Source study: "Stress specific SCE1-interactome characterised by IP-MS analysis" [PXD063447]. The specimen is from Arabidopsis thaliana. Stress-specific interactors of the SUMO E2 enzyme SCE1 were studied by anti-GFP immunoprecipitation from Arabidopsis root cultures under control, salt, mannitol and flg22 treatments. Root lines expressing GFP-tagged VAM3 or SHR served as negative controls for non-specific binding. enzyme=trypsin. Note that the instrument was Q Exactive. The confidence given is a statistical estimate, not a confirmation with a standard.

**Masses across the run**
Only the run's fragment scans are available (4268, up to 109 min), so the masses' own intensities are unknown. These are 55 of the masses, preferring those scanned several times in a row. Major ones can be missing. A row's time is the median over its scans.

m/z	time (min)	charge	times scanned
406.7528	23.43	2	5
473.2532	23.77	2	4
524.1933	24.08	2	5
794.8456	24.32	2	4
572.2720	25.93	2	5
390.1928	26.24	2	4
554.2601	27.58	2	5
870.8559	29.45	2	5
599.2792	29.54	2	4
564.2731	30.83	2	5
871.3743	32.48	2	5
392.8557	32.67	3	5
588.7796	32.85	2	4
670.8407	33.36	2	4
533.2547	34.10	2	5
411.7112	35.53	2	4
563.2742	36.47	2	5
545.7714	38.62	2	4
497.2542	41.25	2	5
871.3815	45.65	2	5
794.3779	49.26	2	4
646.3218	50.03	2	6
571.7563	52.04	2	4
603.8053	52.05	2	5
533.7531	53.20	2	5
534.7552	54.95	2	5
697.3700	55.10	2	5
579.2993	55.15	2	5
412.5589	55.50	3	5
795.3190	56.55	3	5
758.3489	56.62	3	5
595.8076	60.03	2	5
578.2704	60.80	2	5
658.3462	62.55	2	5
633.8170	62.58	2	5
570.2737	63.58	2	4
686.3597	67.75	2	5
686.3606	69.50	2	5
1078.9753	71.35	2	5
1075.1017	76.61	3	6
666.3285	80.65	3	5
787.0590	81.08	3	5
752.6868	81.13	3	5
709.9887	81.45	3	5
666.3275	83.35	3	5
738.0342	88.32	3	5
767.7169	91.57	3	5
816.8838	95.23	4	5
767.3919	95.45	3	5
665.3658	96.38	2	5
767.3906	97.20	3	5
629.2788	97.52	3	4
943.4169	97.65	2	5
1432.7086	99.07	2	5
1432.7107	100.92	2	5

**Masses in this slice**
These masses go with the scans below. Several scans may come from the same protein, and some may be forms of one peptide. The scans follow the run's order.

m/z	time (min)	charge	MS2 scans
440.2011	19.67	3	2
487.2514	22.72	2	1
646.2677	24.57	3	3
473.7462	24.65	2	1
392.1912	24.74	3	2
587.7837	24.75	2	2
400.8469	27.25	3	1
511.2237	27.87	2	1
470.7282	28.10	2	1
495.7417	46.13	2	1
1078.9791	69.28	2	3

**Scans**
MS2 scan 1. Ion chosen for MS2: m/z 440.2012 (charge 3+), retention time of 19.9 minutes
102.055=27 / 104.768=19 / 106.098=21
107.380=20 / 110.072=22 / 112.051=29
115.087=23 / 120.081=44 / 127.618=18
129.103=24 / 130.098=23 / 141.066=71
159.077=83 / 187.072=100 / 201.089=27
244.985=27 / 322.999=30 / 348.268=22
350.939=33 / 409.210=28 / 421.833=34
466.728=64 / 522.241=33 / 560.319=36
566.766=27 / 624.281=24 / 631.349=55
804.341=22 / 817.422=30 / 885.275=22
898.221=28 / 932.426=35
Proposed sequence: WWDRFM[Oxidation]SFK (prob. 55%)
Assignments: 120.081 [F immonium] | 566.766 [y8²⁺] | 129.103 [y1-H2O]

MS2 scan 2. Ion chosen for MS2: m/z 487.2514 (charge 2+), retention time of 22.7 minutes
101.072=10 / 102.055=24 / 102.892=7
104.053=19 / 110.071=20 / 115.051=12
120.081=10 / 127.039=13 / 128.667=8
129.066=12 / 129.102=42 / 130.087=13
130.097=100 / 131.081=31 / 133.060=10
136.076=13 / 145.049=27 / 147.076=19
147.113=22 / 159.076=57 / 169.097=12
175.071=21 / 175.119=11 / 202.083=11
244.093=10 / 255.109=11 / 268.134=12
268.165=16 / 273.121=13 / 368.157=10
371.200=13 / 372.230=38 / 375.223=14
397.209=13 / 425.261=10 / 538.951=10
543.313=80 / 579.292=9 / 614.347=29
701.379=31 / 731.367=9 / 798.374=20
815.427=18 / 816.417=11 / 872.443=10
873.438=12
Proposed sequence: TGNSAPAVEK (prob. 99%)
Assignments: 543.313 [y5] | 159.076 [b2] | 129.102 [y1-H2O] | 701.379 [y7] | 131.081 [a2] | 614.347 [y6] | 102.055 [E immonium] | 147.113 [y1] | 815.427 [y8] | 268.165 [int. PAV] | 375.223 [y3] | 130.087 [y1-NH3] | 397.209 [int. PAVE] | 273.121 [b3] | 816.417 [y8 M+1] | 255.109 [b3-H2O] | 872.443 [y9]

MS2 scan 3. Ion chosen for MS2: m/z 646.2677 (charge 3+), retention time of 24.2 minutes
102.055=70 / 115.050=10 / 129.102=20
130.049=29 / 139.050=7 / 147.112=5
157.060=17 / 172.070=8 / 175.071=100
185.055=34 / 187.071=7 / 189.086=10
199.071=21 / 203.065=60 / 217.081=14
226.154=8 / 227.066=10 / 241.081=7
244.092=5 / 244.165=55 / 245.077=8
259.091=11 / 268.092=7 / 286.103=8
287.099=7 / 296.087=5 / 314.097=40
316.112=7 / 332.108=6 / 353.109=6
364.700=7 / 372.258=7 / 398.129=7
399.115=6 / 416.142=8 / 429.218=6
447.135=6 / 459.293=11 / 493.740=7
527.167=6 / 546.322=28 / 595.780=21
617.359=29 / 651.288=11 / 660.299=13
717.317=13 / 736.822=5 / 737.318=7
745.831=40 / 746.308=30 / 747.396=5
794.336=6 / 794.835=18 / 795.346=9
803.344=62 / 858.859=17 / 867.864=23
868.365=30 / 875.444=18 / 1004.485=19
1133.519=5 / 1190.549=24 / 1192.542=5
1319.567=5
Proposed sequence: DSEDGNEGEEEEASSKPK (prob. 99%)
Assignments: 175.071 [a2] | 102.055 [E immonium] | 803.344 [y15²⁺] | 203.065 [b2] | 244.165 [y2] | 745.831 [y14²⁺] | 314.097 [b3-H2O] | 185.055 [b2-H2O] | 868.365 [y16²⁺ M+1] | 617.359 [y6] | 546.322 [y5] | 1190.549 [y11] | 867.864 [y16²⁺] | 199.071 [int. SE-H2O] | 595.780 [y11²⁺] | 129.102 [y1-H2O] | 1004.485 [y9] | 875.444 [y8] | 794.835 [y15-NH3²⁺] | 858.859 [y16-H2O²⁺] | 217.081 [int. SE] | 660.299 [y12²⁺] | 717.317 [y13²⁺] | 459.293 [y4] | 651.288 [y12-H2O²⁺] | 259.091 [int. EE] | 189.086 [int. SE-CO] | 227.066 [int. ED-H2O] | 795.346 [y15-NH3²⁺ M+1] | 245.077 [int. ED] | 416.142 [int. EDGN] | 226.154 [y2-H2O] | 172.070 [int. GN] | 372.258 [y3] | 241.081 [int. EE-H2O] | 287.099 [int. DGN] | 187.071 [int. EG] | 737.318 [y14-NH3²⁺] | 364.700 [y7-H2O²⁺] | 493.740 [y9-H2O²⁺] | 316.112 [int. EGE] | 332.108 [b3] | 429.218 [y8-H2O²⁺] | 447.135 [b4] | 794.336 [y15-H2O²⁺] | 244.092 [int. NE] | 736.822 [y14-H2O²⁺] | 147.112 [y1] | 1133.519 [y10]

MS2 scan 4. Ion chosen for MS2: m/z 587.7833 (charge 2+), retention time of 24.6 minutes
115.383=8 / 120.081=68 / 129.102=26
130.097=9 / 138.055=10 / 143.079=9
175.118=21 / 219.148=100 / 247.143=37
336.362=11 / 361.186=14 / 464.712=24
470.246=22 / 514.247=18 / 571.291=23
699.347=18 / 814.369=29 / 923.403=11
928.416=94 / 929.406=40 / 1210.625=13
Proposed sequence: FVNDQTASHR (prob. 99%)
Assignments: 219.148 [a2] | 928.416 [y8] | 120.081 [F immonium] | 929.406 [y8 M+1] | 247.143 [b2] | 814.369 [y7] | 464.712 [y8²⁺] | 571.291 [y5] | 470.246 [y4] | 175.118 [y1] | 699.347 [y6] | 514.247 [y9²⁺] | 361.186 [b3]

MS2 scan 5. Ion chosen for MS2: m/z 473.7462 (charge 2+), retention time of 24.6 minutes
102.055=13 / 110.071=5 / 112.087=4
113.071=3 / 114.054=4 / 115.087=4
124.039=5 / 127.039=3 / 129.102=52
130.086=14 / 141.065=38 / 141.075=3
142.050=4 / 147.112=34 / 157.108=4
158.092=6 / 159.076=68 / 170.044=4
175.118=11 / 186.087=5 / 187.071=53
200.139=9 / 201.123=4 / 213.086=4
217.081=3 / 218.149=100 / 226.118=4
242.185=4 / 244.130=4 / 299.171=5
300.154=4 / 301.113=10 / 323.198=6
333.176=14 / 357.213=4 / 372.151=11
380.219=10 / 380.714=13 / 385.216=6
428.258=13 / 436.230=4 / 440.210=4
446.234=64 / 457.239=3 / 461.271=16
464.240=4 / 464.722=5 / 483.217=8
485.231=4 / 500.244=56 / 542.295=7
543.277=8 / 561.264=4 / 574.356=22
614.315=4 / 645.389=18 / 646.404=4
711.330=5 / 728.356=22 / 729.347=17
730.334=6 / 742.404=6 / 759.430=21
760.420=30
Proposed sequence: EDQISGVAK (prob. 80%)
Assignments: 218.149 [y2] | 129.102 [y1-H2O] | 147.112 [y1] | 574.356 [y6] | 729.347 [b7] | 461.271 [y5] | 130.086 [y1-NH3] | 102.055 [a1] | 200.139 [y2-H2O] | 711.330 [b7-H2O] | 357.213 [y4-NH3] | 201.123 [y2-NH3] | 244.130 [int. SGV] | 226.118 [int. SGV-H2O] | 217.081 [a2]
Probable co-eluting peptide: GENALKDAK, charge 2, m/z 473.25; its peaks: 187.071 [b2] | 301.113 [b3] | 333.176 [y3] | 372.151 [b4] | 485.231 [b5] | 645.389 [y6] | 728.356 [b7] | 759.430 [y7]

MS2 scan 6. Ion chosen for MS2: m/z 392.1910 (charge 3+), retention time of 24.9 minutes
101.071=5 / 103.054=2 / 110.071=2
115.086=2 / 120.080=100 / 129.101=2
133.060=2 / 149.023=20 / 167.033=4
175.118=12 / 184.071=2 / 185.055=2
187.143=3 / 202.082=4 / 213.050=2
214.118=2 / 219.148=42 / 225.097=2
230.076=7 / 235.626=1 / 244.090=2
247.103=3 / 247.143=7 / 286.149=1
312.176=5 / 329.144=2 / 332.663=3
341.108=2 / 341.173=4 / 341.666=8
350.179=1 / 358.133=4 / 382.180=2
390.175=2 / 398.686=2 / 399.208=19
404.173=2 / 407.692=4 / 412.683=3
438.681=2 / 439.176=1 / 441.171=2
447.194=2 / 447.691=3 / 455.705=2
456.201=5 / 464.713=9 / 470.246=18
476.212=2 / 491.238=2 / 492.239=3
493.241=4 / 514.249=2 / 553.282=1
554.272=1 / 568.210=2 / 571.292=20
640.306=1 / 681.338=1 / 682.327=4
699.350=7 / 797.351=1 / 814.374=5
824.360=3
Same neutral mass as scan 4, at another charge and at about the same time. Shared peaks include scan 4's b2, y1, y4, y5, y6, y7, y8²⁺ and y9²⁺.
Proposed sequence: FVNDQTASHR (prob. 99%)
Assignments: 120.080 [F immonium] | 219.148 [a2] | 571.292 [y5] | 399.208 [y3] | 470.246 [y4] | 175.118 [y1] | 464.713 [y8²⁺] | 341.666 [y6-NH3²⁺] | 699.350 [y6] | 247.143 [b2] | 230.076 [int. ND] | 312.176 [y2] | 101.071 [Q immonium] | 814.374 [y7] | 456.201 [y8-NH3²⁺] | 407.692 [y7²⁺] | 202.082 [int. ND-CO] | 358.133 [int. NDQ] | 341.173 [y6-H2O²⁺] | 682.327 [y6-NH3] | 244.090 [int. DQ] | 514.249 [y9²⁺] | 214.118 [int. VN] | 110.071 [H immonium] | 329.144 [int. VND] | 398.686 [y7-H2O²⁺] | 225.097 [int. SH] | 476.212 [b4] | 382.180 [y3-NH3] | 455.705 [y8-H2O²⁺] | 553.282 [y5-H2O] | 350.179 [y6²⁺] | 286.149 [y5²⁺] | 235.626 [y4²⁺] | 681.338 [y6-H2O] | 797.351 [y7-NH3]

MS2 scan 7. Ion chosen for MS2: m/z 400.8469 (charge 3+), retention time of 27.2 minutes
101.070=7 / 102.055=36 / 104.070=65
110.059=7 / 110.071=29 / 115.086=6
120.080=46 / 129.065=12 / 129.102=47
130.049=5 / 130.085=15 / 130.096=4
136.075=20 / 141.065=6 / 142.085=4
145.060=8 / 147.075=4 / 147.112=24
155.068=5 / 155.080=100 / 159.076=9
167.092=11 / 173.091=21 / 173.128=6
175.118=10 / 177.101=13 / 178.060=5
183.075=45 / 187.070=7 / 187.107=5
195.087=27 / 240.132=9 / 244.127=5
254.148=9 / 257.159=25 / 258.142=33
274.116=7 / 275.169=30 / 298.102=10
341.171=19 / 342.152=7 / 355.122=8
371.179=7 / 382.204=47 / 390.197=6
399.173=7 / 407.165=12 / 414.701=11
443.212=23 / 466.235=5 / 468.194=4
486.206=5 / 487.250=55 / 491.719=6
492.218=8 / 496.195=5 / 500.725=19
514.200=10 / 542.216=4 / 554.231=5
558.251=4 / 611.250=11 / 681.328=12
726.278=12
Proposed sequence: EADGFGHPDQK (prob. 99%)
Assignments: 487.250 [y4] | 129.102 [y1-H2O] | 120.080 [F immonium] | 183.075 [b2-H2O] | 102.055 [a1] | 258.142 [y2-NH3] | 275.169 [y2] | 110.071 [H immonium] | 195.087 [int. GH] | 257.159 [y2-H2O] | 147.112 [y1] | 443.212 [y8²⁺] | 173.091 [a2] | 341.171 [y6²⁺] | 500.725 [y9²⁺] | 130.085 [y1-NH3] | 681.328 [y6] | 407.165 [int. GHPD] | 414.701 [y7²⁺] | 167.092 [int. GH-CO] | 298.102 [b3-H2O] | 159.076 [int. AD-CO] | 492.218 [y9-NH3²⁺] | 355.122 [b4-H2O] | 342.152 [int. FGH] | 187.070 [int. AD] | 399.173 [int. GFGH] | 101.070 [Q immonium] | 491.719 [y9-H2O²⁺] | 390.197 [y3] | 244.127 [y4²⁺]

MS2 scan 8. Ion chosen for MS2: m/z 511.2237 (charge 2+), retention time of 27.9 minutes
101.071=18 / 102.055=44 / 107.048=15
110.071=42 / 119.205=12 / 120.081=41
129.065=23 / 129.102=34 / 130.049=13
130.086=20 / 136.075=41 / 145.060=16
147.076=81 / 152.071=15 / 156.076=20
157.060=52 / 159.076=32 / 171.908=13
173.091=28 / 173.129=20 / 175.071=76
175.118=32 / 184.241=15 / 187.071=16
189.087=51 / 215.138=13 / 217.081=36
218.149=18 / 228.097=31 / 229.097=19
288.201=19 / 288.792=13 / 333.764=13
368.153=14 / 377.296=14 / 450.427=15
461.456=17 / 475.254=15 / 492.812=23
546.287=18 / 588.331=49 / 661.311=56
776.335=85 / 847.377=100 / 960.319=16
Proposed sequence: SSADDEELR (prob. 99%)
Assignments: 847.377 [y7] | 776.335 [y6] | 147.076 [a2] | 175.071 [b2] | 661.311 [y5] | 157.060 [b2-H2O] | 102.055 [E immonium] | 159.076 [int. SA] | 175.118 [y1] | 228.097 [b3-H2O] | 288.201 [y2] | 546.287 [y4] | 187.071 [int. AD]

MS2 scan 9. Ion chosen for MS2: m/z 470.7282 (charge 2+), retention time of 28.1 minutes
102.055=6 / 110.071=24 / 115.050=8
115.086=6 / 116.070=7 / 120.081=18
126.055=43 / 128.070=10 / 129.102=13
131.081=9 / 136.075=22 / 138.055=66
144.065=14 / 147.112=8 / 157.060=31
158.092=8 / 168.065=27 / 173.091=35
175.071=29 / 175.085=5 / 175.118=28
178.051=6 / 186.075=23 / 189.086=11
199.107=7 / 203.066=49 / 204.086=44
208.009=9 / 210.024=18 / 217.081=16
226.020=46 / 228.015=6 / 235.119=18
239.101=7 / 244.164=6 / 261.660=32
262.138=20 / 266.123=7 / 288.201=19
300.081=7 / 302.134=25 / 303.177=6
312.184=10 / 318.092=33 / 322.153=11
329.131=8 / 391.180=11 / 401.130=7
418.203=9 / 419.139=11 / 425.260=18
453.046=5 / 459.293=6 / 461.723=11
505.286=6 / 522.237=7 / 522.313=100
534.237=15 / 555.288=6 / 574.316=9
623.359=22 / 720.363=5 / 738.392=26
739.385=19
Proposed sequence: SDDTPHLR (prob. 99%)
Assignments: 522.313 [y4] | 203.066 [b2] | 318.092 [b3] | 261.660 [y4²⁺] | 175.071 [a2] | 175.118 [y1] | 738.392 [y6] | 110.071 [H immonium] | 623.359 [y5] | 288.201 [y2] | 739.385 [y6 M+1] | 425.260 [y3] | 419.139 [b4] | 461.723 [precursor-H2O²⁺] | 312.184 [y5²⁺] | 418.203 [y7-H2O²⁺] | 158.092 [y1-NH3] | 401.130 [b4-H2O] | 300.081 [b3-H2O] | 303.177 [y5-H2O²⁺] | 505.286 [y4-NH3]

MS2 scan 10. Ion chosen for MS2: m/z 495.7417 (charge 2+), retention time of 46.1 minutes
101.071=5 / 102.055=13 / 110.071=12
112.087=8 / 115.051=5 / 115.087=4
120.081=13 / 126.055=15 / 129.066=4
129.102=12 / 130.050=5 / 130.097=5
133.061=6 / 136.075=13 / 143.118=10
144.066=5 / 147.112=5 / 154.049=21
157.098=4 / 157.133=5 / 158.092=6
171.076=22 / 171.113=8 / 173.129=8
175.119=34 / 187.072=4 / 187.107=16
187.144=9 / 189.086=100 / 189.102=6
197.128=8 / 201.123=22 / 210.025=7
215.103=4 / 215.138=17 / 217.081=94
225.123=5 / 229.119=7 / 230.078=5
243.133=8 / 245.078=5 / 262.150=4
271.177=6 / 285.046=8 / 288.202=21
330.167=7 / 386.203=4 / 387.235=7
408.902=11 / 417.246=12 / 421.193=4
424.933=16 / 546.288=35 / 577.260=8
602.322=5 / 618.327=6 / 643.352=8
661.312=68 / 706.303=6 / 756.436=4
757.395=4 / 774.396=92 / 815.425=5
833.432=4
Proposed sequence: SELDEELR (prob. 99%)
Assignments: 189.086 [a2] | 217.081 [b2] | 774.396 [y6] | 661.312 [y5] | 546.288 [y4] | 175.119 [y1] | 201.123 [int. LD-CO] | 288.202 [y2] | 215.138 [int. EL-CO] | 102.055 [E immonium] | 417.246 [y3] | 112.087 [R-NH3 immonium] | 243.133 [int. EL] | 229.119 [int. LD] | 330.167 [b3] | 271.177 [y2-NH3] | 158.092 [y1-NH3] | 225.123 [int. EL-H2O] | 245.078 [int. DE]

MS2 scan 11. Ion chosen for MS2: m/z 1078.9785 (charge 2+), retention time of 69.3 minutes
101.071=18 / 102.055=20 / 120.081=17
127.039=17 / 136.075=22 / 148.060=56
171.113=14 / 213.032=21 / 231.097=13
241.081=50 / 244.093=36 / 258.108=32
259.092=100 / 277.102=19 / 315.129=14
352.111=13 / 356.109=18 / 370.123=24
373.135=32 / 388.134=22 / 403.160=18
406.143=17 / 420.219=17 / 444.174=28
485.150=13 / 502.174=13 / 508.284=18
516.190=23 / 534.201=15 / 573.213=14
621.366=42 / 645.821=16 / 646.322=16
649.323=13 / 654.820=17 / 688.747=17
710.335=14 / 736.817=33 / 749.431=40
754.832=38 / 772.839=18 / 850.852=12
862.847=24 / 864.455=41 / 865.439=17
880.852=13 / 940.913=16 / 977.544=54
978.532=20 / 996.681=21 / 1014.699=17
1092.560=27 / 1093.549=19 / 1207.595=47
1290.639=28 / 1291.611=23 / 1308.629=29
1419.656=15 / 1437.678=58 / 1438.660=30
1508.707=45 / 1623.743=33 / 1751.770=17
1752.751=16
Proposed sequence: VALSHLQDIDDTEADQEEE (prob. 99%)
Assignments: 259.092 [y2-H2O] | 1437.678 [b13] | 148.060 [y1] | 977.544 [b9] | 1207.595 [b11] | 1508.707 [b14] | 621.366 [b6] | 864.455 [b8] | 749.431 [b7] | 244.093 [int. QD] | 1623.743 [b15] | 373.135 [int. DQE] | 258.108 [int. QE] | 1438.660 [b13 M+1] | 1308.629 [b12] | 1290.639 [b12-H2O] | 444.174 [int. EADQ] | 1092.560 [b10] | 1291.611 [b12-NH3] | 516.190 [y4-H2O] | 388.134 [y3-H2O] | 978.532 [b9 M+1] | 102.055 [E immonium] | 277.102 [y2] | 1093.549 [b10 M+1] | 101.071 [Q immonium] | 508.284 [b5] | 1751.770 [b16] | 406.143 [y3] | 654.820 [b12²⁺] | 646.322 [b12-NH3²⁺] | 645.821 [b12-H2O²⁺] | 940.913 [b17²⁺] | 1752.751 [b16 M+1] | 534.201 [y4] | 1419.656 [b13-H2O] | 315.129 [int. ADQ] | 710.335 [b13-H2O²⁺] | 171.113 [b2] | 502.174 [int. DQEE] | 231.097 [int. TE]

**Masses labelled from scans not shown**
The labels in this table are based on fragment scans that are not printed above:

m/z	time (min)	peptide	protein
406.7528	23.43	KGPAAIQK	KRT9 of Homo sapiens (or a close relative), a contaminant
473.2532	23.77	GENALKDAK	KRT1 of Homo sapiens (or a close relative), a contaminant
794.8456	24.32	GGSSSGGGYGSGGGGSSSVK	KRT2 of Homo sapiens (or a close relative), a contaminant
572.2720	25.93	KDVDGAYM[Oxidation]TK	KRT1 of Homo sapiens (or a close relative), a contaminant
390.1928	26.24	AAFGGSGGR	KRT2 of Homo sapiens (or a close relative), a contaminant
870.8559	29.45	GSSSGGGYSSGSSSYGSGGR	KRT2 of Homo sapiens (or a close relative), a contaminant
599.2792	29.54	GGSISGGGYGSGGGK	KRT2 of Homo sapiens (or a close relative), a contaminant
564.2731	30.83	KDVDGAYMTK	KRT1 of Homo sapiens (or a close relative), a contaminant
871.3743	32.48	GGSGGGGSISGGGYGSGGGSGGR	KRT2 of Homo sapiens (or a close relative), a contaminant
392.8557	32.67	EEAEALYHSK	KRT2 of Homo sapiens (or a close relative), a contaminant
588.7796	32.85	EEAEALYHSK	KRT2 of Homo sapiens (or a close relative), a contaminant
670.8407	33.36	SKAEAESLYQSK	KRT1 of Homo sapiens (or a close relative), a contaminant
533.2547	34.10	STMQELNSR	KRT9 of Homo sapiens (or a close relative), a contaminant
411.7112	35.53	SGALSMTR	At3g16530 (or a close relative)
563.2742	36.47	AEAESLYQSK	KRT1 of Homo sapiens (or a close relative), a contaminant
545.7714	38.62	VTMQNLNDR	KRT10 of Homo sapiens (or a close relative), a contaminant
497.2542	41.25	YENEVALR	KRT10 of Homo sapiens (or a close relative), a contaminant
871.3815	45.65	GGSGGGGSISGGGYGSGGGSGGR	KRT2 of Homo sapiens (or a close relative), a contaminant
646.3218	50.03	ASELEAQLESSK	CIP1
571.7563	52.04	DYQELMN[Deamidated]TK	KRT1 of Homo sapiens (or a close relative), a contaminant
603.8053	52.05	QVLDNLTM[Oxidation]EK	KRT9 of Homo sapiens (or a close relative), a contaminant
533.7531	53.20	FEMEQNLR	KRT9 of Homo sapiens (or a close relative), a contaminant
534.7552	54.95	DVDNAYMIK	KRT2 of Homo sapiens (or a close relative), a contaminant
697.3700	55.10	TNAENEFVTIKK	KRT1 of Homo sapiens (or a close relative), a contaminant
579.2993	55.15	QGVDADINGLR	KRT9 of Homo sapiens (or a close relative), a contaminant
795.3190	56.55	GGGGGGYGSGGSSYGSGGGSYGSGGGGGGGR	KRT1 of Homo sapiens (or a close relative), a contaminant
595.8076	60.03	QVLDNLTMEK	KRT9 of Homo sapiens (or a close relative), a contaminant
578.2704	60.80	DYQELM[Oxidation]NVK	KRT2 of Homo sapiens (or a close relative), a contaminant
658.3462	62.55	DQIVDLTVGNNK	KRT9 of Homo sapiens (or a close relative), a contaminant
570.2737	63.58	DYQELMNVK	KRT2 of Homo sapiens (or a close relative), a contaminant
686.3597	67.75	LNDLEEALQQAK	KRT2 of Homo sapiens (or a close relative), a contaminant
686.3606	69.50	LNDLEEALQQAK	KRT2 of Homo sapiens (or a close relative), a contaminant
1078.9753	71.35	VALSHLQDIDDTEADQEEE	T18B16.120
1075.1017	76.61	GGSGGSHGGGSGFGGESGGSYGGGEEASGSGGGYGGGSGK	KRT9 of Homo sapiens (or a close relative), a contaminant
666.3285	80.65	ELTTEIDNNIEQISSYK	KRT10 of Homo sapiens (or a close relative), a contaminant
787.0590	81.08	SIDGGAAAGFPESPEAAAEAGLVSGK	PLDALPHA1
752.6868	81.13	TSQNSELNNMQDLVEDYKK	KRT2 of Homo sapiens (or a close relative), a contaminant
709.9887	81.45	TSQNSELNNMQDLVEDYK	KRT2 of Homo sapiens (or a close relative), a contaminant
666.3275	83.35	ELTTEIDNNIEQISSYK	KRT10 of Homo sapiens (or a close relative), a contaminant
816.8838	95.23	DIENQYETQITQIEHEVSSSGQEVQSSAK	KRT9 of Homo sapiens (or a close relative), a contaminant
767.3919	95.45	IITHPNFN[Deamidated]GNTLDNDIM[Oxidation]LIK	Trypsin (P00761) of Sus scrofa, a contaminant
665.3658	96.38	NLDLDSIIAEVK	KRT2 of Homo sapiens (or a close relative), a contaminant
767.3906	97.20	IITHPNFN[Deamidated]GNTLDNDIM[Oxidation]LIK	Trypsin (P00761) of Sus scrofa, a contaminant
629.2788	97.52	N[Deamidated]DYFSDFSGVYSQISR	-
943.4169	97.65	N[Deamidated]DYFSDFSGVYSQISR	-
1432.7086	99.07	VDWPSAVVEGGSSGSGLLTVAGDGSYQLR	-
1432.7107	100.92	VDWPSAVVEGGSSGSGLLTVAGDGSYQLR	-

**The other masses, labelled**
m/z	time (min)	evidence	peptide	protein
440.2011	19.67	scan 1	WWDRFM[Oxidation]SFK (uncertain)	hypothetical protein (A0A7G2E342), if the peptide is right
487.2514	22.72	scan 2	TGNSAPAVEK	CYP95
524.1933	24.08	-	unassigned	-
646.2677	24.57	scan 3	DSEDGNEGEEEEASSKPK	T18B16.120
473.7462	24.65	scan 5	EDQISGVAK (uncertain)	-
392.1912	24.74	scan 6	FVNDQTASHR	SHR
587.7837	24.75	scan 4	FVNDQTASHR	SHR
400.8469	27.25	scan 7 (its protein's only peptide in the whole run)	EADGFGHPDQK	TPS25 (rests on one peptide)
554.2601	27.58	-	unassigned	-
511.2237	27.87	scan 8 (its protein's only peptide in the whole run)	SSADDEELR	SEC3A (or a close relative) (rests on one peptide)
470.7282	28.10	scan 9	SDDTPHLR	SHR
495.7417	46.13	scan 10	SELDEELR	CIP1
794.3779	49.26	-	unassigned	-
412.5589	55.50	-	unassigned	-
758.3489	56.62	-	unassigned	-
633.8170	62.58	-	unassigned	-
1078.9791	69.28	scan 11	VALSHLQDIDDTEADQEEE	T18B16.120
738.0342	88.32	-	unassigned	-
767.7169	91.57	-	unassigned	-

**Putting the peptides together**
- Scans 3 and 11: 2 peptides of Ankyrin-like protein (T18B16.120, O49673). These scans cover residues 210-227 and 231-249 of its 249 residues.
- Scans 4, 6 and 9: 2 peptides of Protein SHORT-ROOT (SHR, Q9SZF7). These scans cover residues 280-287 and 297-306 of its 531 residues.